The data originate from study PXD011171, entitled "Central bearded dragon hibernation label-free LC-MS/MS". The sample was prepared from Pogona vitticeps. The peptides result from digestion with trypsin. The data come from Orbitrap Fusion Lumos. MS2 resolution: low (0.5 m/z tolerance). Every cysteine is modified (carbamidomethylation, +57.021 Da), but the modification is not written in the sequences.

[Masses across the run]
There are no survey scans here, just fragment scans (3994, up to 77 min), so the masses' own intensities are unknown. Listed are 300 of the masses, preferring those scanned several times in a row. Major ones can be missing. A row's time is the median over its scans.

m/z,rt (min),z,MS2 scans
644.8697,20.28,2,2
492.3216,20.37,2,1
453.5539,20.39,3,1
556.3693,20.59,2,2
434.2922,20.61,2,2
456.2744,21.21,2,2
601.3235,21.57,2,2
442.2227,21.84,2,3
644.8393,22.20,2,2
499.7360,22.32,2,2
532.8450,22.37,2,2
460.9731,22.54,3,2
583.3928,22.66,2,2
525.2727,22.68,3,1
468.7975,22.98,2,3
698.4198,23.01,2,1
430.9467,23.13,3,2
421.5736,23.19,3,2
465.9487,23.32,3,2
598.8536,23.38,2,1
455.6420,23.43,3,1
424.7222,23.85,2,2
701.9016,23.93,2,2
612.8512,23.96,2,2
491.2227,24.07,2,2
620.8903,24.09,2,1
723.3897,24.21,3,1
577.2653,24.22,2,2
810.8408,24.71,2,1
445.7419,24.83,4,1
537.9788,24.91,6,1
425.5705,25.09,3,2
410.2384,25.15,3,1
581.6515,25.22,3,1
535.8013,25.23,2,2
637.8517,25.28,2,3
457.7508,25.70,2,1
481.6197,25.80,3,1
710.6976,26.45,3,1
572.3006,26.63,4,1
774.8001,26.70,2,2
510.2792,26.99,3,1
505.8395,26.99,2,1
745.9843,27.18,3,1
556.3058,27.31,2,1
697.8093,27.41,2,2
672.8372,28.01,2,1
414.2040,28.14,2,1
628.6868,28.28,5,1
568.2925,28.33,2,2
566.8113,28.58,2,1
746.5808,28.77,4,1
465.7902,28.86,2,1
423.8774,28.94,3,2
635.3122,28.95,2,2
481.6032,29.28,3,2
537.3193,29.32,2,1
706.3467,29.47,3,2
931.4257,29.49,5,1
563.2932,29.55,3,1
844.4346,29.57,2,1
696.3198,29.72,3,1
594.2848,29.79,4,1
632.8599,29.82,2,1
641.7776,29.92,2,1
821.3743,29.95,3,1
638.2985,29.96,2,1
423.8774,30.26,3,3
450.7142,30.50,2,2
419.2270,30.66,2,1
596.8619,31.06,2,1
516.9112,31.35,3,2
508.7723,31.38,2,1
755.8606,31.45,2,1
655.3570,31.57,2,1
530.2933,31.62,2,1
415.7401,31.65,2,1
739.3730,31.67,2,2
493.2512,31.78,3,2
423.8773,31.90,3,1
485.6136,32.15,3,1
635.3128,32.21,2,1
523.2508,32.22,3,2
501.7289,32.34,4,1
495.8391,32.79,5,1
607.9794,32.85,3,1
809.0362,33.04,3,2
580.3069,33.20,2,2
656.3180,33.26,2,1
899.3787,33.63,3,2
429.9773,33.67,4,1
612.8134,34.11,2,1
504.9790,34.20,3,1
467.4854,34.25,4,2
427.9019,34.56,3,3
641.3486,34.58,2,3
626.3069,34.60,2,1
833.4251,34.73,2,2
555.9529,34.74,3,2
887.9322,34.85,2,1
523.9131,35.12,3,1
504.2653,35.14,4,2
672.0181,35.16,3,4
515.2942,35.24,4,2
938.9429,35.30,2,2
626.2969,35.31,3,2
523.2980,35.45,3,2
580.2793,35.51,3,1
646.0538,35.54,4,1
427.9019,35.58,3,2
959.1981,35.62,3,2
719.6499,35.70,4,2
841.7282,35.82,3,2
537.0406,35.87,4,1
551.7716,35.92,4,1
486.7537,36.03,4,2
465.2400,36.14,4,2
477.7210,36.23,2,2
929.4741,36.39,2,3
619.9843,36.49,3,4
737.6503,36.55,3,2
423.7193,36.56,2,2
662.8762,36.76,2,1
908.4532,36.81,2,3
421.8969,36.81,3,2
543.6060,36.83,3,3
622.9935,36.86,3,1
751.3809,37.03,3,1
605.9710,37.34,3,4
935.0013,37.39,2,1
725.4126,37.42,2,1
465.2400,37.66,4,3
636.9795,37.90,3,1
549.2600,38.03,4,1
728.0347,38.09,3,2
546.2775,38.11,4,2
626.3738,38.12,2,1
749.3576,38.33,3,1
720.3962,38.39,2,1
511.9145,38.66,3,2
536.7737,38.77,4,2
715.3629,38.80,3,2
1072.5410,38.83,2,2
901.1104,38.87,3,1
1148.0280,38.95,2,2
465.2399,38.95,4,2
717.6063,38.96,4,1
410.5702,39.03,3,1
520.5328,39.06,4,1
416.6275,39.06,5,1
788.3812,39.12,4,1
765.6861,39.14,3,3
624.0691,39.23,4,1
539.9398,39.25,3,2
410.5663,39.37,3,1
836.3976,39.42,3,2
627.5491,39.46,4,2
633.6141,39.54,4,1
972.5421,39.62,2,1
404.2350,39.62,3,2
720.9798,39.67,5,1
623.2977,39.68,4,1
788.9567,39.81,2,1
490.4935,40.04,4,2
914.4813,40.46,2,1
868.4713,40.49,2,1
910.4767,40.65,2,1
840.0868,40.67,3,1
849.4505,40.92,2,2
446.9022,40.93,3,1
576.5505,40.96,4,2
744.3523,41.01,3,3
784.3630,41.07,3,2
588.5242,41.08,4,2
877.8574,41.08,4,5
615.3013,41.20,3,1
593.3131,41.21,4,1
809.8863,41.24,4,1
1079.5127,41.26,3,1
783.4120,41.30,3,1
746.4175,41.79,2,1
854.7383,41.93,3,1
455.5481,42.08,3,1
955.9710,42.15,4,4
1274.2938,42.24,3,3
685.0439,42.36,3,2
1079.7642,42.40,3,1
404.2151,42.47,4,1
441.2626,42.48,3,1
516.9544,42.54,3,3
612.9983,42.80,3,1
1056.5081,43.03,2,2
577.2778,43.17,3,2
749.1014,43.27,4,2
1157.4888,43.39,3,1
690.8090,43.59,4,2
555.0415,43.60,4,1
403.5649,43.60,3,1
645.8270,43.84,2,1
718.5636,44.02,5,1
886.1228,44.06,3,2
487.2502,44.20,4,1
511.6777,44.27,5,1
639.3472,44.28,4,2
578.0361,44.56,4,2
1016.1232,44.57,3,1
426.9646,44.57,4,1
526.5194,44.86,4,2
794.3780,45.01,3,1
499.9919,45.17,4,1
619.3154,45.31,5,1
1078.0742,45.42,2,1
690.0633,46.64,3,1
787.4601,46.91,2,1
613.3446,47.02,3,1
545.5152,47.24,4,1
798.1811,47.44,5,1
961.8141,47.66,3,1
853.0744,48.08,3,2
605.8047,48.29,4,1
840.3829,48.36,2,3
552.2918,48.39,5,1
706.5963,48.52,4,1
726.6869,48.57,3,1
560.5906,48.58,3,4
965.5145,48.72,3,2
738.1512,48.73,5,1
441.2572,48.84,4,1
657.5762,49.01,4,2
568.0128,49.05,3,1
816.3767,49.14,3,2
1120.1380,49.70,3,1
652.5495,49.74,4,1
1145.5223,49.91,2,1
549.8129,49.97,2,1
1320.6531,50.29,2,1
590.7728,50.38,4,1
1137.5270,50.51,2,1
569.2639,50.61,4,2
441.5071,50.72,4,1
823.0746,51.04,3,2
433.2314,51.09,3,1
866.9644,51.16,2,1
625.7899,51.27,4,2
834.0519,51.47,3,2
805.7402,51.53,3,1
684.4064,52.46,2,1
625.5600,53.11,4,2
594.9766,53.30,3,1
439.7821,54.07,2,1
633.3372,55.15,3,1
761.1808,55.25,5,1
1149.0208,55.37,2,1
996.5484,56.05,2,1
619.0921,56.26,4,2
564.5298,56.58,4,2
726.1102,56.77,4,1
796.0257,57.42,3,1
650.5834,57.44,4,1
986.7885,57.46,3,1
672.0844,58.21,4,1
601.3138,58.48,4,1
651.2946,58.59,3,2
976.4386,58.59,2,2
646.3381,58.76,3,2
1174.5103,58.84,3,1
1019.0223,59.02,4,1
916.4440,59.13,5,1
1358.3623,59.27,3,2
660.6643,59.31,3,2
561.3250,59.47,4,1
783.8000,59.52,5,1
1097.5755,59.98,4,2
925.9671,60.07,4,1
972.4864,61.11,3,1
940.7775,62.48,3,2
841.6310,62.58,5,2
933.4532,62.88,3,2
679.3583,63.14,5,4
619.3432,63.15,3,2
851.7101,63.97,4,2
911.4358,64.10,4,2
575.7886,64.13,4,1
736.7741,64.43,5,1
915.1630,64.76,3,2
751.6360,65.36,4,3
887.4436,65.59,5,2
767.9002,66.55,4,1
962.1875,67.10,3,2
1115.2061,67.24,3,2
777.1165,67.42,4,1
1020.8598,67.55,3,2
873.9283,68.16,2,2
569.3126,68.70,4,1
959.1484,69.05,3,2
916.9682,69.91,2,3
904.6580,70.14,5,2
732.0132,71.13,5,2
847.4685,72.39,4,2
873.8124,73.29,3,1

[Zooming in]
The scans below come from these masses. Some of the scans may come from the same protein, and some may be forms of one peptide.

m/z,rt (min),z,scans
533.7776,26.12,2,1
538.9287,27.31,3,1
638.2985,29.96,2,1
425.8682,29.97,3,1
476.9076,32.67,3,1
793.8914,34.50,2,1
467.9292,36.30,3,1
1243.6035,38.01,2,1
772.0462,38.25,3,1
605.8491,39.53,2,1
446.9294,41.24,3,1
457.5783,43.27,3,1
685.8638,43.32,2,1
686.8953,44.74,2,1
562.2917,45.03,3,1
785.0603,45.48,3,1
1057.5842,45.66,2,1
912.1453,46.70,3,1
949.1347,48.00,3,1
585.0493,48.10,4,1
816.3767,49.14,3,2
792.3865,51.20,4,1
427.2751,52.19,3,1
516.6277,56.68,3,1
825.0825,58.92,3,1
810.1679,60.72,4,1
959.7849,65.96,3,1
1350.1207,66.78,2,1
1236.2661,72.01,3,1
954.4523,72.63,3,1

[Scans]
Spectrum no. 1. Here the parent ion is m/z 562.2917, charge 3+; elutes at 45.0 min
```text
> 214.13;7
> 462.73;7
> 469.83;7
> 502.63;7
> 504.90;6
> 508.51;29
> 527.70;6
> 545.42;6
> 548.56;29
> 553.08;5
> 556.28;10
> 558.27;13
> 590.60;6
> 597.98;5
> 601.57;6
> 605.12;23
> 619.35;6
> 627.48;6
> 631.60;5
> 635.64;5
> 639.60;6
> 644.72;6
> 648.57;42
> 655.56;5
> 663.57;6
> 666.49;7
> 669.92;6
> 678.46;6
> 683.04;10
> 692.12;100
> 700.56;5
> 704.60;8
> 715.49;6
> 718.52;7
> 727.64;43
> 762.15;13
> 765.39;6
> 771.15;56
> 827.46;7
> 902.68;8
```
Rank 1: GSSASSISSRVYQVTR - 0.99
Source protein: Desmin (DES, A0A6J0THG0)
Peak identities:
- y12++, 692.12
- y14++, 771.15
- y13++, 727.64
- y11++, 648.57
- y9++, 548.56
- y14-H2O+++, 508.51
- y10++, 605.12
- y14-H2O++, 762.15
- y12-H2O++, 683.04
- precursor-H2O+++, 556.28
- y5+, 666.49
- b3-H2O+, 214.13
- y8++, 504.90
- y6+, 765.39

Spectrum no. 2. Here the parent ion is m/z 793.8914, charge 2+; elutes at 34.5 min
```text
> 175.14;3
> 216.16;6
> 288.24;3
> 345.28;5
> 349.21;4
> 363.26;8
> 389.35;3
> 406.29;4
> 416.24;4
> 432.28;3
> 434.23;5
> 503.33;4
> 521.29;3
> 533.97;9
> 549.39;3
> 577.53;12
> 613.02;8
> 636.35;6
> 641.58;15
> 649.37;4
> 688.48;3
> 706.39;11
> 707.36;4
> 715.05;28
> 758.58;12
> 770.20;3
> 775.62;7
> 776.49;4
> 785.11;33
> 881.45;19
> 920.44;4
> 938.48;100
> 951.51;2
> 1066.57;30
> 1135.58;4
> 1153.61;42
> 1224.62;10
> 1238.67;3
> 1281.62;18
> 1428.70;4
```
Rank 1: ASFGASKGSSASSISSR - 0.99
Source protein: Desmin (DES, A0A6J0THG0)
Peak identities:
- y10+, 938.48
- y12+, 1153.61
- precursor-H2O++, 785.11
- y11+, 1066.57
- y15++, 715.05
- y9+, 881.45
- y14+, 1281.62
- y14++, 641.58
- y12++, 577.53
- y16++, 758.58
- b8+, 706.39
- y13+, 1224.62
- y11++, 533.97
- b4+, 363.26
- y13++, 613.02
- y6+, 636.35
- b5+, 434.23
- y10-H2O+, 920.44
- b5-H2O+, 416.24
- y3+, 349.21
- a5+, 406.29
- y12-H2O+, 1135.58
- b6-H2O+, 503.33
- b7+, 649.37
- y7+, 707.36
- y15+, 1428.70
- b6+, 521.29
- y5+, 549.39
- b8-H2O+, 688.48
- b3-H2O+, 288.24
- b14+, 1238.67
- y1+, 175.14
- b11+, 951.51

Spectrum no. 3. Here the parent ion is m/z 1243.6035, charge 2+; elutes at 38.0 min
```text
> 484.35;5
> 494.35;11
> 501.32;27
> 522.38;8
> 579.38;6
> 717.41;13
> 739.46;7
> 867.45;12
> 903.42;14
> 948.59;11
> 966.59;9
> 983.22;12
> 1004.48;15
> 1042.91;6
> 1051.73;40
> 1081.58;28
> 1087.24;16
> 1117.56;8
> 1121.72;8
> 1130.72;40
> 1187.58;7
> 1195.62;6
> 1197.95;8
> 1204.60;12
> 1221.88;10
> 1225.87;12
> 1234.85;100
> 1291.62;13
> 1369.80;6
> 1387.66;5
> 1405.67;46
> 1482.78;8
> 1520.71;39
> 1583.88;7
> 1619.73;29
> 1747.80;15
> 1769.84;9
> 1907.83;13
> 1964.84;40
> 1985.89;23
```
Rank 1: IISAHGCKVDNSSLTGESEPQTR - 0.99
Source protein: Sodium/potassium-transporting ATPase subunit alpha (ATP1A3, A0ABM5ETC5)
Peak identities:
- precursor-H2O++, 1234.85
- y13+, 1405.67
- y19++, 1051.73
- y18+, 1964.84
- y21++, 1130.72
- y14+, 1520.71
- y15+, 1619.73
- b10+, 1081.58
- y4+, 501.32
- b19+, 1985.89
- y20++, 1087.24
- y9+, 1004.48
- y16+, 1747.80
- y8+, 903.42
- y17+, 1907.83
- y12+, 1291.62
- y6+, 717.41
- y18++, 983.22
- y11+, 1204.60
- b8+, 867.45
- b9-H2O+, 948.59
- a5+, 494.35
- b17+, 1769.84
- b9+, 966.59
- b5+, 522.38
- y10+, 1117.56
- b14+, 1482.78
- y21-H2O++, 1121.72
- b15+, 1583.88
- b7+, 739.46
- y11-NH3+, 1187.58
- b11+, 1195.62
- b6+, 579.38
- b13+, 1369.80
- y13-H2O+, 1387.66
- y4-NH3+, 484.35

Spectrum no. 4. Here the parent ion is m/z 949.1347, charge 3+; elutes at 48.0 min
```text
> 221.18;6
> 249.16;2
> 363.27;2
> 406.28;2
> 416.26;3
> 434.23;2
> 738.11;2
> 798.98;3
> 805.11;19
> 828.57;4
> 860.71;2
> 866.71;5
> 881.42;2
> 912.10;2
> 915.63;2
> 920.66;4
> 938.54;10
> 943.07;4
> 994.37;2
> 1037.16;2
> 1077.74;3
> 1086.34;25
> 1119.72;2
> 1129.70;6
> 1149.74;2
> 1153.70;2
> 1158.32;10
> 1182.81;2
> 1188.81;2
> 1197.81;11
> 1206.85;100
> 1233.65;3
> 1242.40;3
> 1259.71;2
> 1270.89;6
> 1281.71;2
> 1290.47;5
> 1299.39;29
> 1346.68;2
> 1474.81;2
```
Relative to scan 2, the neutral mass is about 1258.61 Da heavier. The peaks in common include scan 2's y9+, y10+ and y14+. Moved by the same mass, divided by the ion's charge: that scan's y12++ to 1206.85 (y25++ here), y13++ to 1242.40 (y26++ here), y14++ to 1270.89 (y27++ here).
Rank 1: TFGGAPGSPSFPRASFGASKGSSASSISSR - 0.99
Source protein: Desmin (DES, A0A6J0THG0)
Peak identities:
- y25++, 1206.85
- y28++, 1299.39
- y22++, 1086.34
- y25+++, 805.11
- y25-H2O++, 1197.81
- y24++, 1158.32
- y10+, 938.54
- y23++, 1129.70
- y27++, 1270.89
- a2+, 221.18
- y28+++, 866.71
- y26+++, 828.57
- b5-H2O+, 416.26
- y26++, 1242.40
- y9+, 881.42
- y20++, 994.37
- b5+, 434.23
- y29+++, 915.63
- b2+, 249.16
- y14+, 1281.71
- b13+, 1259.71
- b4+, 363.27

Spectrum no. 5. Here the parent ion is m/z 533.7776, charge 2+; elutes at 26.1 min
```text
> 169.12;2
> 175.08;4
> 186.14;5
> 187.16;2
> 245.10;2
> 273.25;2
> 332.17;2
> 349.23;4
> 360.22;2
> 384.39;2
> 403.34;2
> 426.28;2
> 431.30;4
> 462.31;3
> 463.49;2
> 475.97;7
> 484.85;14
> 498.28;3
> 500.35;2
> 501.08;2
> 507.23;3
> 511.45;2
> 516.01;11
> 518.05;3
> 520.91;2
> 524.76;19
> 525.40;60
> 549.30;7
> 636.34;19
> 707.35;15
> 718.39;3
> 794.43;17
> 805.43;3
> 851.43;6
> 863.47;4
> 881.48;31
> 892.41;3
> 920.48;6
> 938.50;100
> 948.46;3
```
Against scan 2, this peptide measures about 520.23 Da lighter. Shared peaks include scan 2's y1+, y3+, y5+, y6+, y7+, y9+ and y10+. Moved by the same mass: that scan's b8+ to 186.14 (b2+ here), b11+ to 431.30 (b5+ here), b14+ to 718.39 (b8+ here).
Rank 1: KGSSASSISSR - 0.99
Source protein: Desmin (DES, A0A6J0THG0)
Peak identities:
- y10+, 938.50
- y9+, 881.48
- y6+, 636.34
- precursor-H2O++, 524.76
- y8+, 794.43
- y7+, 707.35
- y5+, 549.30
- y10-H2O+, 920.48
- b2+, 186.14
- y3+, 349.23
- y9-H2O+, 863.47
- b5+, 431.30
- y1+, 175.08
- b8+, 718.39
- y4+, 462.31
- b9+, 805.43
- b10+, 892.41
- b3+, 273.25
- b2-NH3+, 169.12
- b6-H2O+, 500.35
- b4+, 360.22

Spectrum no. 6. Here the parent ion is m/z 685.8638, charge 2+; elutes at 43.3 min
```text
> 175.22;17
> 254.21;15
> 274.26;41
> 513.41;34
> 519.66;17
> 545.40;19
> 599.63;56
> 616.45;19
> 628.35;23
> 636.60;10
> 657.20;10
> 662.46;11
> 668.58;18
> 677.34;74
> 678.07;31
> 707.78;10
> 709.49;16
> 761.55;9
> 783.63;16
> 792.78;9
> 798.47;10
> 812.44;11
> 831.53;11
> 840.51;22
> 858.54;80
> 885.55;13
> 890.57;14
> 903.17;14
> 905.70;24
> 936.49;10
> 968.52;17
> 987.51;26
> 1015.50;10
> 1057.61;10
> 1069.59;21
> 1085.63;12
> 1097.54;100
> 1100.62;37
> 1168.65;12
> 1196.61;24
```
Rank 1: NRLEPVMQEVR - 0.99
Source protein: Apolipoprotein A-I (APOA1, A0A6J0TLI1)
Peak identities:
- b9+, 1097.54
- y7+, 858.54
- precursor-H2O++, 677.34
- y2+, 274.26
- y9+, 1100.62
- b4+, 513.41
- y8+, 987.51
- b10+, 1196.61
- b7+, 840.51
- a9+, 1069.59
- b8+, 968.52
- y1+, 175.22
- b6+, 709.49
- b2-NH3+, 254.21
- a10+, 1168.65
- y5+, 662.46
- y6+, 761.55

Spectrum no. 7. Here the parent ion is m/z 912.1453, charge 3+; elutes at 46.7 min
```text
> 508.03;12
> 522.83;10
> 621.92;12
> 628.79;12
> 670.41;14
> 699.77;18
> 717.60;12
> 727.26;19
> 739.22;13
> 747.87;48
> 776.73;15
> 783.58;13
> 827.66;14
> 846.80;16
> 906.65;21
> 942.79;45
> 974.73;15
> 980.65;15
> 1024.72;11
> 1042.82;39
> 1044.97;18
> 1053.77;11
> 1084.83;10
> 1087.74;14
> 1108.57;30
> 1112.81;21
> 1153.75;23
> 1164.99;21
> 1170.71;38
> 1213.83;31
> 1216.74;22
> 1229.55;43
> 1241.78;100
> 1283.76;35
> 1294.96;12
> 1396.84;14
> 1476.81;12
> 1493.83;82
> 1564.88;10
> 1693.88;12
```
Rank 1: LQRTEAKDVAEPLLQEHQQIEMK - 0.99
Source protein: Anion exchange protein (SLC4A1, A0ABM5GRM5)
Peak identities:
- b11+, 1241.78
- y12+, 1493.83
- y12++, 747.87
- b8+, 942.79
- b21++, 1229.55
- y8+, 1042.82
- y9+, 1170.71
- y10+, 1283.76
- b19++, 1108.57
- y9-NH3+, 1153.75
- b20++, 1164.99
- b10+, 1112.81
- y6+, 776.73
- b7+, 827.66
- y11+, 1396.84
- y14+, 1693.88
- b13-H2O++, 717.60
- b22++, 1294.96
- y8-H2O+ or b9-NH3+, 1024.72
- a10+, 1084.83
- b14+, 1564.88

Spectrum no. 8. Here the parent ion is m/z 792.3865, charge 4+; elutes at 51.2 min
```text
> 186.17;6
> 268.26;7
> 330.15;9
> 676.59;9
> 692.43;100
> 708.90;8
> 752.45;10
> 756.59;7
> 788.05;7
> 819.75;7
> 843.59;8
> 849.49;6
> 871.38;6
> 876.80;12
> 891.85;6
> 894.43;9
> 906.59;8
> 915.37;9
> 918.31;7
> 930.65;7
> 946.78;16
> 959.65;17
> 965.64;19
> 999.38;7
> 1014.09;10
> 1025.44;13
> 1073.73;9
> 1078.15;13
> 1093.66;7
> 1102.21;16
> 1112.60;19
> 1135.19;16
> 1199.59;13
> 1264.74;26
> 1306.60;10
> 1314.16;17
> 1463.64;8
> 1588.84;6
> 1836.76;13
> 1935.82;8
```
Rank 1: SGKGPIVMELQTYRYHGHSMSDPGISYR - 0.99
Source protein: Pyruvate dehydrogenase E1 component subunit alpha (PDHA1, A0A6J0TCX5)
Peak identities:
- y6+, 692.43
- y21++, 1264.74
- y10+ or a11+, 1112.60
- y25+++, 965.64
- b17++, 959.65
- y22++, 1314.16
- y24+++, 946.78
- y9+, 1025.44
- y18++, 1078.15
- y22+++, 876.80
- y17++, 1014.09
- y12+, 1306.60
- b8-H2O+, 752.45
- y17+++, 676.59
- y8+, 894.43
- b4+, 330.15
- y21+++, 843.59
- y14-H2O+, 1588.84

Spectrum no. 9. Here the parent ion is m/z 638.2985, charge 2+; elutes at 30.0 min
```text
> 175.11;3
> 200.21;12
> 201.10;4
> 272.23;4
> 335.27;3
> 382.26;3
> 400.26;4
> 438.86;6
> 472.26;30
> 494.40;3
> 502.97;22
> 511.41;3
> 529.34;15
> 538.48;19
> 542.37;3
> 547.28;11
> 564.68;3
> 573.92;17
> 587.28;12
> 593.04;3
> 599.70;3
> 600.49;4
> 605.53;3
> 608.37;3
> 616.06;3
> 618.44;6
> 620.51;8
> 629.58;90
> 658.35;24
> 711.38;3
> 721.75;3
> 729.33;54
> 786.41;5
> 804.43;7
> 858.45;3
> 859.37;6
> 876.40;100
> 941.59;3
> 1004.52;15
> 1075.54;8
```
Rank 1: EAAKFAADHCR - 0.99
Source protein: Pyruvate dehydrogenase E1 component subunit alpha (PDHA1, A0A6J0TCX5)
Peak identities:
- y7+, 876.40
- precursor-H2O++, 629.58
- y6+, 729.33
- y3+, 472.26
- y5+, 658.35
- y8++, 502.97
- y9++, 538.48
- y10++, 573.92
- y8+, 1004.52
- b5-H2O+, 529.34
- y4+, 587.28
- b5+, 547.28
- y9+, 1075.54
- b8+, 804.43
- b6+, 618.44
- y7-NH3+, 859.37
- y7++, 438.86
- b8-H2O+, 786.41
- b2+, 201.10
- b4+, 400.26
- b3+, 272.23
- b6-H2O+, 600.49
- b4-H2O+, 382.26
- y2+, 335.27
- y6-H2O+, 711.38
- y1+, 175.11
- y7-H2O+, 858.45
- b9+, 941.59

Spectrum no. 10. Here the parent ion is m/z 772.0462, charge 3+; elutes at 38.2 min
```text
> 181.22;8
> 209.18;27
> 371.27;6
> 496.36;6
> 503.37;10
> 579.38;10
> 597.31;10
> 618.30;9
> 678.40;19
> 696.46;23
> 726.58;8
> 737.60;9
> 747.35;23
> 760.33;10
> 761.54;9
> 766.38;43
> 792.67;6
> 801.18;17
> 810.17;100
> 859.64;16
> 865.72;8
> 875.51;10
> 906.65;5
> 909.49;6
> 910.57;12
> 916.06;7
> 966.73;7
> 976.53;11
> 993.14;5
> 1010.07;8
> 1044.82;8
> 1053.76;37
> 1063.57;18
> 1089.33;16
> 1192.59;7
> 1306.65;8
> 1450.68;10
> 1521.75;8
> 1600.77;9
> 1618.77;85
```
Rank 1: HASSLTVPAGSNESTKEDLNTR - 0.99
Source protein: Glutaredoxin-3 isoform X1 (GLRX3, A0A6J0T398)
Peak identities:
- y15++, 810.17
- y15+, 1618.77
- precursor-H2O+++, 766.38
- y20++, 1053.76
- b2+, 209.18
- y6+, 747.35
- b7+, 696.46
- b7-H2O+, 678.40
- y9+, 1063.57
- y15-H2O++, 801.18
- y16++, 859.64
- y21++, 1089.33
- y8+, 976.53
- b6+, 597.31
- y4+, 503.37
- y13+, 1450.68
- y7+, 875.51
- b6-H2O+, 579.38
- y15-H2O+, 1600.77
- y5+, 618.30
- y14+, 1521.75
- a2+, 181.22
- y11+, 1306.65
- y19++, 1010.07
- y10+, 1192.59
- y18++, 966.73
- b5+, 496.36
- b18++, 906.65

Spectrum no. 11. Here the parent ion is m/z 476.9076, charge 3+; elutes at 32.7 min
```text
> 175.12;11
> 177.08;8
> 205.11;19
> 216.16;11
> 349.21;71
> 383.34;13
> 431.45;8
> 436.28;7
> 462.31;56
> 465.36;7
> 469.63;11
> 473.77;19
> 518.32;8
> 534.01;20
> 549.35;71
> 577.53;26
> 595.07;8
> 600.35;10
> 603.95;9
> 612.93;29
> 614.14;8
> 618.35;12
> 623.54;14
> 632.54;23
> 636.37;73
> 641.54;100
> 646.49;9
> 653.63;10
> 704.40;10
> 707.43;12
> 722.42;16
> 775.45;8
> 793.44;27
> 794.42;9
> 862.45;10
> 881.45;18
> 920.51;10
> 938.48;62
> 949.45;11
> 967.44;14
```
Compared with scan 2, the neutral mass is about 158.07 Da lighter. The peaks in common include scan 2's y6+, y7+, y9+, y10+, y11++, y12++, y13++ and y14++. Shifted by that mass: that scan's b4+ to 205.11 (b2+ here), b11+ to 793.44 (b9+ here).
Rank 1: FGASKGSSASSISSR - 0.99
Source protein: Desmin (DES, A0A6J0THG0)
Peak identities:
- y14++, 641.54
- y6+, 636.37
- y5+, 549.35
- y3+, 349.21
- y10+, 938.48
- y4+, 462.31
- y13++, 612.93
- b9+, 793.44
- y12++, 577.53
- y14-H2O++, 632.54
- y11++, 534.01
- b2+, 205.11
- y9+, 881.45
- b8+, 722.42
- b11+, 967.44
- y6-H2O+ or b7-NH3+, 618.35
- y7+, 707.43
- b11-H2O+, 949.45
- y1+, 175.12
- y10++, 469.63
- b8-H2O+, 704.40
- y10-H2O+, 920.51
- b10-H2O+, 862.45
- y13-H2O++, 603.95
- b9-H2O+, 775.45
- a2+, 177.08

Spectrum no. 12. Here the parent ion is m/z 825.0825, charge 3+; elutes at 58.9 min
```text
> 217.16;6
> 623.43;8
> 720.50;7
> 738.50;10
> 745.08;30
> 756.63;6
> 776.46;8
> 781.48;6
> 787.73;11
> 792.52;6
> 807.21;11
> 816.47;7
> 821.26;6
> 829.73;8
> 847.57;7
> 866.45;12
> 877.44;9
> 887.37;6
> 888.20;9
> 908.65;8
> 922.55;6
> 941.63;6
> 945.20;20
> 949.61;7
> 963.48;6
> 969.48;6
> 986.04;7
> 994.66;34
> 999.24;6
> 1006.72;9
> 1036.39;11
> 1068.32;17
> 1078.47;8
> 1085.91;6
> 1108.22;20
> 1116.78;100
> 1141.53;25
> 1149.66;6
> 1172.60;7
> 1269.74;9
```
Rank 1: IKPFVDDFNQKFQQDMVAFR - 0.99
Source protein: Apolipoprotein A-I (APOA1, A0A6J0TLI1)
Peak identities:
- y18++, 1116.78
- y8+ or y16++, 994.66
- y18+++, 745.08
- y9+, 1141.53
- y15++, 945.20
- y17++, 1068.32
- y7+, 866.45
- y19+++, 787.73
- y6+, 738.50
- y10+, 1269.74
- y5+, 623.43
- y6-H2O+, 720.50
- y14++, 887.37
- y12++, 756.63

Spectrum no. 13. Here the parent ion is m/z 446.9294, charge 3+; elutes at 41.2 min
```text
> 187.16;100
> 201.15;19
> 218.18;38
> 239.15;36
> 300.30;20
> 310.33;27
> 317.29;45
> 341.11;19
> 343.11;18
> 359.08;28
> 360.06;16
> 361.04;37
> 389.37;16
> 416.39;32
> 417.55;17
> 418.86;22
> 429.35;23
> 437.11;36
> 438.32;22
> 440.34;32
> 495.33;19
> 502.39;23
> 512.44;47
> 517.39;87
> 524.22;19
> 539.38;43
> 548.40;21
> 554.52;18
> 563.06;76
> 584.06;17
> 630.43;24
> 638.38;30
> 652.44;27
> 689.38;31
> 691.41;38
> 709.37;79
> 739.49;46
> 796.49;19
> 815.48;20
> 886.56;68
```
Rank 1: TITHANALTVVAK - 0.99
Source protein: Anion exchange protein (SLC4A1, A0ABM5GRM5)
Peak identities:
- a2+, 187.16
- y5+, 517.39
- b7+, 709.37
- y11++, 563.06
- y9+, 886.56
- y10++, 512.44
- y3+, 317.29
- y2+, 218.18
- y4+, 416.39
- b6+, 638.38
- y6+, 630.43
- y8+, 815.48
- y3-NH3+, 300.30
- b5+, 524.22
- y2-NH3+, 201.15

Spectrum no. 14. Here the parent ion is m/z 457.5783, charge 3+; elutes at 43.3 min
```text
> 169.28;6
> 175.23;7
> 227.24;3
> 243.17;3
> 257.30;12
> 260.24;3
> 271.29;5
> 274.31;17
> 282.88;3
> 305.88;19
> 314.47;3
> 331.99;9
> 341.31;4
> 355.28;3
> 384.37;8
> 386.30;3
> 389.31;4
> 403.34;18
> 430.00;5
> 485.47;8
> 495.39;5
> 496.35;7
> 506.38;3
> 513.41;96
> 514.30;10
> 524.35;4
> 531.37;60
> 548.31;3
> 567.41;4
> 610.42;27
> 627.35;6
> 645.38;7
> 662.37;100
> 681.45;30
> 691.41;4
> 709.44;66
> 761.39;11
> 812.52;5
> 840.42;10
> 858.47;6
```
The same neutral mass as scan 6, in a different charge state and at about the same time. Shared peaks include that scan's b4+, b6+, b7+, y1+, y2+, y5+, y6+ and y7+.
Rank 1: NRLEPVMQEVR - 0.99
Source protein: Apolipoprotein A-I (APOA1, A0A6J0TLI1)
Peak identities:
- y5+, 662.37
- b4+, 513.41
- b6+, 709.44
- y4+, 531.37
- b5+, 610.42
- b5++, 305.88
- y3+, 403.34
- y2+, 274.31
- b4++ or y2-NH3+, 257.30
- y6+, 761.39
- b7+, 840.42
- y5++, 331.99
- b3+, 384.37
- b4-NH3+, 496.35
- y1+, 175.23
- y5-NH3+, 645.38
- y7+, 858.47
- b4-H2O+, 495.39
- b2+, 271.29
- y7++, 430.00
- b6++, 355.28
- a2+, 243.17
- y3-NH3+, 386.30

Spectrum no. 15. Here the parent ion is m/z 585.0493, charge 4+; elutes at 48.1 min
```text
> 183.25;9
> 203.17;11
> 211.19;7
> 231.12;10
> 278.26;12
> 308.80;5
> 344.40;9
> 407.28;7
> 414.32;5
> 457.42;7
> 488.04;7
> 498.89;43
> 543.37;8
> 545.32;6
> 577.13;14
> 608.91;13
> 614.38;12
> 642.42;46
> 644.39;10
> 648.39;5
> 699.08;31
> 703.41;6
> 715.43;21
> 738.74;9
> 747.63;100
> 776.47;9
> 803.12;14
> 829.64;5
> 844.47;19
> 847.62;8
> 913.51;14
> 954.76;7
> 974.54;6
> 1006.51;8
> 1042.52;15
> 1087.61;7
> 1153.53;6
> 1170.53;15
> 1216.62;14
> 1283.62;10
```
Compared with scan 7, the neutral mass is about 397.25 Da lighter. The peaks in common include that scan's y6+, y8+, y9+, y10+ and y12++. Moved by the same mass: that scan's b8+ to 545.32 (b5+ here), b10+ to 715.43 (b7+ here), b11+ to 844.47 (b8+ here).
Rank 1: TEAKDVAEPLLQEHQQIEMK - 0.99
Source protein: Anion exchange protein (SLC4A1, A0ABM5GRM5)
Peak identities:
- y12++, 747.63
- y10++, 642.42
- y12+++, 498.89
- y11++, 699.08
- b7+, 715.43
- b8+, 844.47
- y9+, 1170.53
- y8+, 1042.52
- y7+, 913.51
- y13-H2O++, 803.12
- y2+, 278.26
- a2+, 203.17
- y10+, 1283.62
- b6+, 644.39
- b2+, 231.12
- y6+, 776.47
- y14++, 847.62
- y7++, 457.42
- y16++, 954.76
- y3+, 407.28
- b5+, 545.32
- y9-NH3+, 1153.53

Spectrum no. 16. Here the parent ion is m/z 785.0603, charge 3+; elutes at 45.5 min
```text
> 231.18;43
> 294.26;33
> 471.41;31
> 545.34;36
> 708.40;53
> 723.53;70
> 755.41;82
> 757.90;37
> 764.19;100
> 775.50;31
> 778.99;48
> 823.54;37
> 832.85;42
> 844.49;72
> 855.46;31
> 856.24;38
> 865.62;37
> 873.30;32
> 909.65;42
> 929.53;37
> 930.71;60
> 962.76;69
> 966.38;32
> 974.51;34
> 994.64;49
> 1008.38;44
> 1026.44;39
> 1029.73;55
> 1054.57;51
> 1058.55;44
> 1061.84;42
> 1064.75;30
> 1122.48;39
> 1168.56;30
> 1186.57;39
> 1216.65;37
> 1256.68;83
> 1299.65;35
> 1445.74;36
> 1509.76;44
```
Against scan 15, this peptide measures about 15.99 Da heavier. Recurring here: scan 15's b2+, b5+ and b8+. Moved by the same mass: scan 15's y2+ to 294.26, y7+ to 929.53, y8+ to 1058.55, y9+ to 1186.57, y10+ to 1299.65.
Rank 1: TEAKDVAEPLLQEHQQIEM(ox)K - 0.99
Source protein: Anion exchange protein (SLC4A1, A0ABM5GRM5)
Peak identities:
- y12++, 755.41
- b8+, 844.49
- y16++, 962.76
- y18+++, 708.40
- b10+, 1054.57
- y8+, 1058.55
- y12+, 1509.76
- b2+, 231.18
- b16++, 909.65
- y9+, 1186.57
- y17++, 1026.44
- y7+, 929.53
- b5+, 545.34
- y10+, 1299.65
- y2+, 294.26
- b17++, 966.38
- y14++, 855.46
- b9++, 471.41
- y9-H2O+, 1168.56

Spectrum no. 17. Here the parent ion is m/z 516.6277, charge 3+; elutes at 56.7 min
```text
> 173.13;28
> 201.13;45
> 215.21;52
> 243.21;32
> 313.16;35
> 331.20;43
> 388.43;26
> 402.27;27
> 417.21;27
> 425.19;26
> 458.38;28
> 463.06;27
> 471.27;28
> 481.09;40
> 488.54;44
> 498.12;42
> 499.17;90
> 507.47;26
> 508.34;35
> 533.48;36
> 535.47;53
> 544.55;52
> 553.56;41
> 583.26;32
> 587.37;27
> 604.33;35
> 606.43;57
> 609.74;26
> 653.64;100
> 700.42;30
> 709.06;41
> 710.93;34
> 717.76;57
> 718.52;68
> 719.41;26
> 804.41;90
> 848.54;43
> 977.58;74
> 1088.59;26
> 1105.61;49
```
Rank 1: IESLQEEIAFLKK - 0.99
Source protein: Desmin (DES, A0A6J0THG0)
Peak identities:
- y11++, 653.64
- y8+, 977.58
- y12++, 717.76
- y5+, 606.43
- y4+, 535.47
- a2+, 215.21
- y9+, 1105.61
- y7+, 848.54
- y9++, 553.56
- b2+, 243.21
- b6+, 700.42
- b9++, 507.47
- b4-H2O+ or y7++, 425.19
- y10++, 609.74
- y9-NH3+, 1088.59
- y3+, 388.43

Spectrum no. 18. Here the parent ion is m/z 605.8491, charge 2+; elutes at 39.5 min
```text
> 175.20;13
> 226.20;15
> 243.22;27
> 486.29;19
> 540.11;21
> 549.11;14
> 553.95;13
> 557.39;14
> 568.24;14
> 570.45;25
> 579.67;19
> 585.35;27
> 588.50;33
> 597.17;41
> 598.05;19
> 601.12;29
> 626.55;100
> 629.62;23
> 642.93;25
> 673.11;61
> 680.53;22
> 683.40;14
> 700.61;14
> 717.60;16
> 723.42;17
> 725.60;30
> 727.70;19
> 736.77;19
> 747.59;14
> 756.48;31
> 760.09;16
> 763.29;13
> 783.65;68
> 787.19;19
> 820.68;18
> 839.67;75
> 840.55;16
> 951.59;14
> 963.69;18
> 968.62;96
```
Rank 1: GGQENVPILKR - 0.99
Source protein: Sodium/potassium-transporting ATPase subunit alpha (ATP1A3, A0ABM5ETC5)
Peak identities:
- y5+, 626.55
- y8+, 968.62
- y7+, 839.67
- precursor-H2O++, 597.17
- y6+, 725.60
- b6+, 585.35
- b3+, 243.22
- b5+, 486.29
- y7+ iso1, 840.55
- b3-NH3+, 226.20
- y9++, 549.11
- a6+, 557.39
- y1+, 175.20

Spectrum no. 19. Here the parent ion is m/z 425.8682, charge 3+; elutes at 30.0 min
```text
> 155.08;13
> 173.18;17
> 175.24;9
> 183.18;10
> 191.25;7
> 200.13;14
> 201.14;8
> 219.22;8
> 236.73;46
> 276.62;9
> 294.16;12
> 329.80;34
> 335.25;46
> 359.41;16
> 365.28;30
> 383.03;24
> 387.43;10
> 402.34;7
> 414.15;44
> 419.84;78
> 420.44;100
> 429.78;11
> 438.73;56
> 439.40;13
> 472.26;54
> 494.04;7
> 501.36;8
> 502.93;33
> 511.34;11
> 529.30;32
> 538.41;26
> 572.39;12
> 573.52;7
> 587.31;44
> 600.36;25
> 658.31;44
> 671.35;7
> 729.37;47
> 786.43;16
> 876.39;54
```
Same neutral mass as scan 9, at another charge and at about the same time. Shared peaks include scan 9's y3+, y4+, y5+, y6+, y7+, y7++, y8++ and y9++.
Rank 1: EAAKFAADHCR - 0.99
Source protein: Pyruvate dehydrogenase E1 component subunit alpha (PDHA1, A0A6J0TCX5)
Peak identities:
- precursor-H2O+++, 419.84
- y7++, 438.73
- y3+, 472.26
- y7+, 876.39
- y6+, 729.37
- y2+, 335.25
- y3++, 236.73
- y5+, 658.31
- y4+, 587.31
- y5++, 329.80
- y8++, 502.93
- b5-H2O+ or y9-H2O++, 529.30
- y6++, 365.28
- y9++, 538.41
- b6-H2O+, 600.36
- y10+++, 383.03
- a2+, 173.18
- b8-H2O+, 786.43
- y9+++, 359.41
- y4++, 294.16
- y7-H2O++, 429.78
- b2-H2O+, 183.18
- y1+, 175.24
- b7-H2O+, 671.35

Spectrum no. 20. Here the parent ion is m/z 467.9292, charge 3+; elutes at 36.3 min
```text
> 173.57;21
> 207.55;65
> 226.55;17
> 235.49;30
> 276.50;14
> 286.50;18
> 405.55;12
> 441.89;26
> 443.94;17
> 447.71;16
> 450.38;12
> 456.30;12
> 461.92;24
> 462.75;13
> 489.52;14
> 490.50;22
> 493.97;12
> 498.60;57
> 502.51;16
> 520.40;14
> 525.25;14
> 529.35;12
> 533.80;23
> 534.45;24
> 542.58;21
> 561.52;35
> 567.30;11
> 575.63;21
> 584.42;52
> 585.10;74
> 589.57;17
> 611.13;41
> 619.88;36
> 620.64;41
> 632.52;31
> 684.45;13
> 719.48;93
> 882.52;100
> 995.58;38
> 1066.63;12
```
Rank 1: YATALYSAASKKK - 0.99
Source protein: Oligomycin sensitivity conferral protein (ATP5PO, A0ABM5FXS5)
Peak identities:
- y8+, 882.52
- y7+, 719.48
- y9++, 498.60
- y11++, 584.42
- y12-H2O++, 611.13
- y9+, 995.58
- y12++, 619.88
- y5+, 561.52
- y6+, 632.52
- y8++, 441.89
- y10++, 533.80
- y4+, 490.50
- y11-H2O++, 575.63
- b5-H2O+, 502.51
- y9-H2O++, 489.52
- b5+, 520.40
- y10+, 1066.63

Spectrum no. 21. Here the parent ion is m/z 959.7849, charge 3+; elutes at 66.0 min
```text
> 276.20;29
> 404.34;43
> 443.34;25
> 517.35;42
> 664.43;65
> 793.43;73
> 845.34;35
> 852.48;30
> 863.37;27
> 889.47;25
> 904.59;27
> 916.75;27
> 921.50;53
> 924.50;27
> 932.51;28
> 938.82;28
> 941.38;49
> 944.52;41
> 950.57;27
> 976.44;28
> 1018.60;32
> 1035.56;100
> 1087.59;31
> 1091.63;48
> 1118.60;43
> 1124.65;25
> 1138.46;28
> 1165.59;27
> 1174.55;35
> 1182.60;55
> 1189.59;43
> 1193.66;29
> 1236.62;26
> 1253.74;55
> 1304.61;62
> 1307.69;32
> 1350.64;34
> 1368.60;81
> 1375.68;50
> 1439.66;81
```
Rank 1: SAYQGAGDLLDFSLADAM(ox)NQEFLQTR - 0.99
Source protein: Desmin (DES, A0A6J0THG0)
Peak identities:
- y8+, 1035.56
- y12+, 1439.66
- y11+, 1368.60
- y6+, 793.43
- y5+, 664.43
- y9+, 1182.60
- y10+, 1253.74
- y7+, 921.50
- b11+, 1091.63
- y3+, 404.34
- y4+, 517.35
- y2+, 276.20
- b10+, 976.44
- y7-NH3+, 904.59
- y9-NH3+, 1165.59
- b9+, 863.37
- y10-NH3+, 1236.62

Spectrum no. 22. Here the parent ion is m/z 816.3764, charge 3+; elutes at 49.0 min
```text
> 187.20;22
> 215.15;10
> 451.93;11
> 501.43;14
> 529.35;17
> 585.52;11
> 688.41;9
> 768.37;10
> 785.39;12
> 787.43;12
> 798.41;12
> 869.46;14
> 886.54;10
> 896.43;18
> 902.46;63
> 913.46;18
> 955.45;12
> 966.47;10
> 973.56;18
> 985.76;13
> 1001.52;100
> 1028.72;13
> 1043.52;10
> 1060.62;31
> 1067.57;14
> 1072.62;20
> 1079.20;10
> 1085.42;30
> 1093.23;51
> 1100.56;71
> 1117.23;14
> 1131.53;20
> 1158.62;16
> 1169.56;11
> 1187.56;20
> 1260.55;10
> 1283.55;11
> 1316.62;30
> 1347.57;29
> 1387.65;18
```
Rank 1: TIETRDGEVVSEAM(ox)QQQHEML - 0.99
Source protein: Desmin (DES, A0A6J0THG0)
Peak identities:
- b9+, 1001.52
- b10+, 1100.56
- b8+, 902.46
- b19++, 1093.23
- y8+, 1060.62
- b12+, 1316.62
- y11+, 1347.57
- a2+, 187.20
- y9+, 1131.53
- b11+, 1187.56
- a9+, 973.56
- y7+, 913.46
- b13+, 1387.65
- y4+, 529.35
- b20++, 1158.62
- b9++, 501.43
- y19++, 1117.23
- b18++, 1028.72
- y6+, 785.39
- b8++, 451.93
- b11-H2O++, 585.52
- y10+, 1260.55
- b2+, 215.15
- y18-H2O++ or y8-NH3+, 1043.52
- a6+, 688.41

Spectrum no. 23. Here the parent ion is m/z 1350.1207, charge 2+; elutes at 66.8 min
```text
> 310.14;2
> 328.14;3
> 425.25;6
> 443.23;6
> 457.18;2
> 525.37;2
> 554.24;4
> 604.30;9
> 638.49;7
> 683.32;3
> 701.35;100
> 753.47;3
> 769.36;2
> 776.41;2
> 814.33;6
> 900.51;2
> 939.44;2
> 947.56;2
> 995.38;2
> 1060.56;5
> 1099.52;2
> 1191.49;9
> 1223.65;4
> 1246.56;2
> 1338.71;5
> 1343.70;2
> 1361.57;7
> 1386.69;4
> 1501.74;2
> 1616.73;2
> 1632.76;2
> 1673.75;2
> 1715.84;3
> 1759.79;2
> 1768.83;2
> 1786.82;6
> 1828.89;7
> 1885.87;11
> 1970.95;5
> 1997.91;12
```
Rank 1: GLPVMDYYCFDPSKIVLPPDDEE - 0.90
Source protein: NADH dehydrogenase [ubiquinone] 1 beta subcomplex subunit 11, mitochondrial (NDUFB11, A0A6J0U0C5)
Peak identities:
- y6+, 701.35
- b16+, 1885.87
- y5+, 604.30
- b11+, 1361.57
- y7+, 814.33
- b15+, 1786.82
- a17+, 1970.95
- y12+, 1338.71
- y11-H2O+, 1223.65
- y6-H2O+, 683.32
- b8+, 939.44
- b7+, 776.41
- b10+, 1246.56
- b15-H2O+, 1768.83
- b9+, 1099.52
- b14+, 1673.75

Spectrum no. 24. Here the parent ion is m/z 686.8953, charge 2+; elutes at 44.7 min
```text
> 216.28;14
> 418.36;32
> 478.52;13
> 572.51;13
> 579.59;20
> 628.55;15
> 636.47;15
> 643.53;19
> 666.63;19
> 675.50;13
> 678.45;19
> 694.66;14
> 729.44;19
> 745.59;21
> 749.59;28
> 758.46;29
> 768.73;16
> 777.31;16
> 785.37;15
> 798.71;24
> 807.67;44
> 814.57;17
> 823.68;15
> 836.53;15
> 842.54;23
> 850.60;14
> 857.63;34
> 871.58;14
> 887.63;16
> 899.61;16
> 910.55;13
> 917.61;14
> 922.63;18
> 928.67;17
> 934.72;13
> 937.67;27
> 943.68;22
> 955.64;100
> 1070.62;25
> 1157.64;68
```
Rank 1: SKSDPITLLKDR - 0.99
Source protein: Pyruvate dehydrogenase E1 component subunit alpha (PDHA1, A0A6J0TCX5)
Peak identities:
- y8+, 955.64
- y10+, 1157.64
- y3+, 418.36
- y8-H2O+ or b9-H2O+, 937.67
- y9+, 1070.62
- b8+, 842.54
- y6+, 745.59
- y10++, 579.59
- b7+, 729.44
- y11++, 643.53
- a8+, 814.57
- b2+, 216.28
- y8++ or b9++, 478.52

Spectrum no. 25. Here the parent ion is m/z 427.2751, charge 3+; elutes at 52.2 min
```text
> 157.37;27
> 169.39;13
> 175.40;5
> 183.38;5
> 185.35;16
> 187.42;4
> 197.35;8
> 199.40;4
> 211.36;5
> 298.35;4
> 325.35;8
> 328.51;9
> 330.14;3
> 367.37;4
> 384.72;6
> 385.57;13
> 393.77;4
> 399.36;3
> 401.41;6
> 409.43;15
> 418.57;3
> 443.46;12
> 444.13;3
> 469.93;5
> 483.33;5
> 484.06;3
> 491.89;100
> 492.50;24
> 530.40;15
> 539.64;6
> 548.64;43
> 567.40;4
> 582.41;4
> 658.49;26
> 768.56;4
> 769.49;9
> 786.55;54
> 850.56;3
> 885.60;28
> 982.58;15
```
Rank 1: ALLPVQKELLR - 0.99
Source protein: Anion exchange protein (SLC4A1, A0ABM5GRM5)
Peak identities:
- y8++, 491.89
- y6+, 786.55
- y9++, 548.64
- y7+, 885.60
- y5+, 658.49
- b2+, 185.35
- y8+, 982.58
- y4+, 530.40
- y7++, 443.46
- y8+++, 328.51
- y6-NH3+, 769.49
- y3+, 401.41
- y6++, 393.77
- b3+, 298.35
- y6-H2O+, 768.56

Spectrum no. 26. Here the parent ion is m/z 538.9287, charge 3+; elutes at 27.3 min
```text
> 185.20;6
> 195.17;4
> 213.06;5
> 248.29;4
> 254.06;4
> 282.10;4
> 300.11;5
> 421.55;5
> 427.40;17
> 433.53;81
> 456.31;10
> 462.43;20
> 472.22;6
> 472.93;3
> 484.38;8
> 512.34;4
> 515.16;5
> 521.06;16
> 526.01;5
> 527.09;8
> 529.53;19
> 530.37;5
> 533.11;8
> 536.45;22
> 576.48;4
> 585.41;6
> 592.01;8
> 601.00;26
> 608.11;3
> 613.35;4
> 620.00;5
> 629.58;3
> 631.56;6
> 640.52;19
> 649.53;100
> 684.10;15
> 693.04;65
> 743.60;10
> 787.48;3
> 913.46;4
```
Rank 1: ETSPEQRSSEVHTK - 0.99
Source protein: Desmin (DES, A0A6J0THG0)
Peak identities:
- y11++, 649.53
- y11+++, 433.53
- y12++, 693.04
- y10++, 601.00
- y9++, 536.45
- y12+++, 462.43
- y11-H2O++, 640.52
- y11-H2O+++, 427.40
- y12-H2O++ or b12++, 684.10
- y13++, 743.60
- precursor-H2O+++, 533.11
- y10-H2O++, 592.01
- y4+, 484.38
- y8++, 472.22
- b3-H2O+, 300.11
- b2-H2O+, 213.06
- y5+, 613.35
- y2+, 248.29
- y7+, 787.48

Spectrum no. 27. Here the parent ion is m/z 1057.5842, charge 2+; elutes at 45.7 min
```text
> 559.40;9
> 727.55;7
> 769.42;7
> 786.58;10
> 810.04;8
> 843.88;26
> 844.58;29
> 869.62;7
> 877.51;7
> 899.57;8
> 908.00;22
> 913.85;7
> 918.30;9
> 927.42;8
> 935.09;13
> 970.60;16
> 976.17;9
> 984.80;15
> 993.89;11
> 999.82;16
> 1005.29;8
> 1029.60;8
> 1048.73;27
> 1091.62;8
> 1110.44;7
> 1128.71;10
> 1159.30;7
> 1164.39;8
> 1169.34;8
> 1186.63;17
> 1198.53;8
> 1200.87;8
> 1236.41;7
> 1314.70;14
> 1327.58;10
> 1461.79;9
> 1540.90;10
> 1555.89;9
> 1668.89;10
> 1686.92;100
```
Rank 1: DALKPQFKAEAEKVAGANVK - 0.99
Source protein: ATP synthase subunit epsilon, mitochondrial (ATP5F1E, A0A6J0UIW2)
Peak identities:
- y16+, 1686.92
- precursor-H2O++, 1048.73
- y16++, 843.88
- y17++, 908.00
- y12+, 1186.63
- b19++, 984.80
- y13+, 1314.70
- b18++, 935.09
- b10+, 1128.71
- y16-H2O+, 1668.89
- y8+, 786.58
- y14+, 1461.79
- b14+, 1555.89
- y6+, 559.40
- b10-H2O+, 1110.44
- y8-NH3+, 769.42

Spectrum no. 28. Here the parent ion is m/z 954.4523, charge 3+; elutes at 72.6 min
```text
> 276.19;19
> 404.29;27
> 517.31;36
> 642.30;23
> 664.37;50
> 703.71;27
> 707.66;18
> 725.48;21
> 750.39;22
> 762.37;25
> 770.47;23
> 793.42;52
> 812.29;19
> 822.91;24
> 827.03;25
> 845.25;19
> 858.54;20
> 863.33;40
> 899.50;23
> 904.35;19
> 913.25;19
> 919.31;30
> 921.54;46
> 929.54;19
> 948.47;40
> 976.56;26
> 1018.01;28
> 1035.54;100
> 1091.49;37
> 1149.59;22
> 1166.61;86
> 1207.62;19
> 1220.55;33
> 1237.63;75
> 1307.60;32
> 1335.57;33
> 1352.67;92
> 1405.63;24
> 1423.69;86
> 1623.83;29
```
Against scan 21, the neutral mass is about 16.00 Da lighter. Shared peaks include that scan's b11+, y2+, y3+, y4+, y5+, y6+, y7+ and y8+. Moved by the same mass: that scan's y9+ to 1166.61, y10+ to 1237.63, y11+ to 1352.67, y12+ to 1423.69.
Rank 1: SAYQGAGDLLDFSLADAMNQEFLQTR - 0.99
Source protein: Desmin (DES, A0A6J0THG0)
Peak identities:
- y8+, 1035.54
- y11+, 1352.67
- y12+, 1423.69
- y9+, 1166.61
- y10+, 1237.63
- y6+, 793.42
- y5+, 664.37
- y7+, 921.54
- b9+, 863.33
- b11+, 1091.49
- y4+, 517.31
- b12-H2O+ or b23-H2O++, 1220.55
- b13-H2O+, 1307.60
- y14+, 1623.83
- y3+, 404.29
- b10+, 976.56
- y12-H2O+, 1405.63
- b8+, 750.39
- y9-NH3+, 1149.59
- y2+, 276.19
- y14++, 812.29

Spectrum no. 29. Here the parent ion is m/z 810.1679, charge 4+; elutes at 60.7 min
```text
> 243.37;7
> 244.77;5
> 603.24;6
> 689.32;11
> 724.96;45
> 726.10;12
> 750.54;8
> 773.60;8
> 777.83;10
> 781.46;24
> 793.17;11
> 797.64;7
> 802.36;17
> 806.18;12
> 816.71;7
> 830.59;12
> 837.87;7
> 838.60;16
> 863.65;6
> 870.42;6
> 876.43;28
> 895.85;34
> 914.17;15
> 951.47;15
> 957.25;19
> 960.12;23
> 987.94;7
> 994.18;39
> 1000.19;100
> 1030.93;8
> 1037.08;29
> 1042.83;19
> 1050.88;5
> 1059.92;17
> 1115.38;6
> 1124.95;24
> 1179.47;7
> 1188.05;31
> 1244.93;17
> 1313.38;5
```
Rank 1: LQEEIHLKEEAENNLAAFRADVDAATLAR - 0.90
Source protein: Desmin (DES, A0A6J0THG0)
Peak identities:
- b15++, 895.85
- y22++, 1188.05
- y23++, 1244.93
- y20++, 1059.92
- b14-H2O++ or y23+++, 830.59
- y13++, 689.32
- b6+, 750.54
- y16++, 837.87
- b7+, 863.65
- y24++, 1313.38

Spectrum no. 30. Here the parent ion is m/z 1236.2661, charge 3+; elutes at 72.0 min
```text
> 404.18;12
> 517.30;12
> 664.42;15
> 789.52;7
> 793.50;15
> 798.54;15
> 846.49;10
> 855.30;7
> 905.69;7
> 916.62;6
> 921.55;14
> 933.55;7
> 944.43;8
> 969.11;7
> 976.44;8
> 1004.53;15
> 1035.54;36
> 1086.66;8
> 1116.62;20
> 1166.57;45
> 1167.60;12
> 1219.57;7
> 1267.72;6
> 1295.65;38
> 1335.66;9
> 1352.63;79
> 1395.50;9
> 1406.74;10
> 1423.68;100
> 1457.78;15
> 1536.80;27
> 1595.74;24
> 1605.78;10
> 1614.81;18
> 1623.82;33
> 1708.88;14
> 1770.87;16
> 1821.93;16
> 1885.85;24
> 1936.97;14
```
Compared with scan 28, the neutral mass is about 845.44 Da heavier. The peaks in common include that scan's y3+, y4+, y5+, y6+, y7+, y8+, y9+ and y14+. Shifted by that mass: scan 28's b9+ to 1708.88 (b17+ here), b10+ to 1821.93 (b18+ here), b11+ to 1936.97 (b19+ here).
Rank 1: ASYSAPLRSAYQGAGDLLDFSLADAMNQEFLQTR - 0.99
Source protein: Desmin (DES, A0A6J0THG0)
Peak identities:
- y12+ or b14+, 1423.68
- y11+ or b13+, 1352.63
- y9+, 1166.57
- b12+, 1295.65
- y8+, 1035.54
- y14+, 1623.82
- y13+, 1536.80
- b16+ or b30++, 1595.74
- y16+, 1885.85
- b18+, 1821.93
- y15+, 1770.87
- b10+, 1004.53
- b16++, 798.54
- b28++, 1457.78
- y6+, 793.50
- y5+, 664.42
- y7+, 921.55
- b17+, 1708.88
- b19+, 1936.97
- y4+, 517.30
- y3+, 404.18
- b8+, 846.49
- b14-NH3+ or y12-NH3+, 1406.74
- b13-NH3+ or y11-NH3+, 1335.66
- b17++, 855.30
- b19++, 969.11
- b9+, 933.55
- y10-H2O+, 1219.57
- b16-H2O++, 789.52
- a12+, 1267.72
- b9-NH3+, 916.62

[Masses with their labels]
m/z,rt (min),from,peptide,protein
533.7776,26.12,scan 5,KGSSASSISSR,DES
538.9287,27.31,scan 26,ETSPEQRSSEVHTK,DES
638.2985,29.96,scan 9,EAAKFAADHCR,PDHA1
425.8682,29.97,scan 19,EAAKFAADHCR,PDHA1
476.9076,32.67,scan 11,FGASKGSSASSISSR,DES
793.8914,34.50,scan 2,ASFGASKGSSASSISSR,DES
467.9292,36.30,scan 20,YATALYSAASKKK,ATP5PO
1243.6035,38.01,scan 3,IISAHGCKVDNSSLTGESEPQTR,ATP1A3
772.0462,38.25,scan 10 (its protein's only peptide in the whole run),HASSLTVPAGSNESTKEDLNTR,GLRX3 (rests on one peptide)
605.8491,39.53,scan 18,GGQENVPILKR,ATP1A3
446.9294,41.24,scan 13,TITHANALTVVAK,SLC4A1
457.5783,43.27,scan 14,NRLEPVMQEVR,APOA1
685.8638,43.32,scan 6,NRLEPVMQEVR,APOA1
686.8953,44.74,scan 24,SKSDPITLLKDR,PDHA1
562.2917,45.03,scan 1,GSSASSISSRVYQVTR,DES
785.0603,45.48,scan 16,TEAKDVAEPLLQEHQQIEM(ox)K,SLC4A1
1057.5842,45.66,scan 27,DALKPQFKAEAEKVAGANVK,ATP5F1E
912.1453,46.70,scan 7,LQRTEAKDVAEPLLQEHQQIEMK,SLC4A1
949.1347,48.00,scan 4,TFGGAPGSPSFPRASFGASKGSSASSISSR,DES
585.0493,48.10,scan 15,TEAKDVAEPLLQEHQQIEMK,SLC4A1
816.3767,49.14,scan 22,TIETRDGEVVSEAM(ox)QQQHEML,DES
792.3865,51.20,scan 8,SGKGPIVMELQTYRYHGHSMSDPGISYR,PDHA1
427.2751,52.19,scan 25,ALLPVQKELLR,SLC4A1
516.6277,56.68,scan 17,IESLQEEIAFLKK,DES
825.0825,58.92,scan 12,IKPFVDDFNQKFQQDMVAFR,APOA1
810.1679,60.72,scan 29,LQEEIHLKEEAENNLAAFRADVDAATLAR,DES
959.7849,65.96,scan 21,SAYQGAGDLLDFSLADAM(ox)NQEFLQTR,DES
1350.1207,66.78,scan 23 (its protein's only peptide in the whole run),GLPVMDYYCFDPSKIVLPPDDEE,NDUFB11 (rests on one peptide)
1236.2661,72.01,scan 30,ASYSAPLRSAYQGAGDLLDFSLADAMNQEFLQTR,DES
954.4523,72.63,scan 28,SAYQGAGDLLDFSLADAMNQEFLQTR,DES

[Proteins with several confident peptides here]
- Scans 1, 2, 4, 5, 11, 17, 21, 22, 26, 28, 29 and 30: 11 peptides of Desmin (DES, A0A6J0THG0). These scans cover residues 17-52, 64-97, 186-214, 221-233, 422-435 and 442-462 of its 462 residues.
- Scans 3 and 18: 2 peptides of Sodium/potassium-transporting ATPase subunit alpha (ATP1A3, A0ABM5ETC5). These scans cover residues 209-231 and 439-449 of its 1027 residues.
- Scans 6, 12 and 14: 2 peptides of Apolipoprotein A-I (APOA1, A0A6J0TLI1). These scans cover residues 121-151 of its 278 residues.
- Scans 7, 13, 15, 16 and 25: 4 peptides of Anion exchange protein (SLC4A1, A0ABM5GRM5). These scans cover residues 248-270, 409-419 and 837-849 of its 1017 residues.
- Scans 8, 9, 19 and 24: 3 peptides of Pyruvate dehydrogenase E1 component subunit alpha (PDHA1, A0A6J0TCX5). These scans cover residues 274-312 and 322-333 of its 400 residues.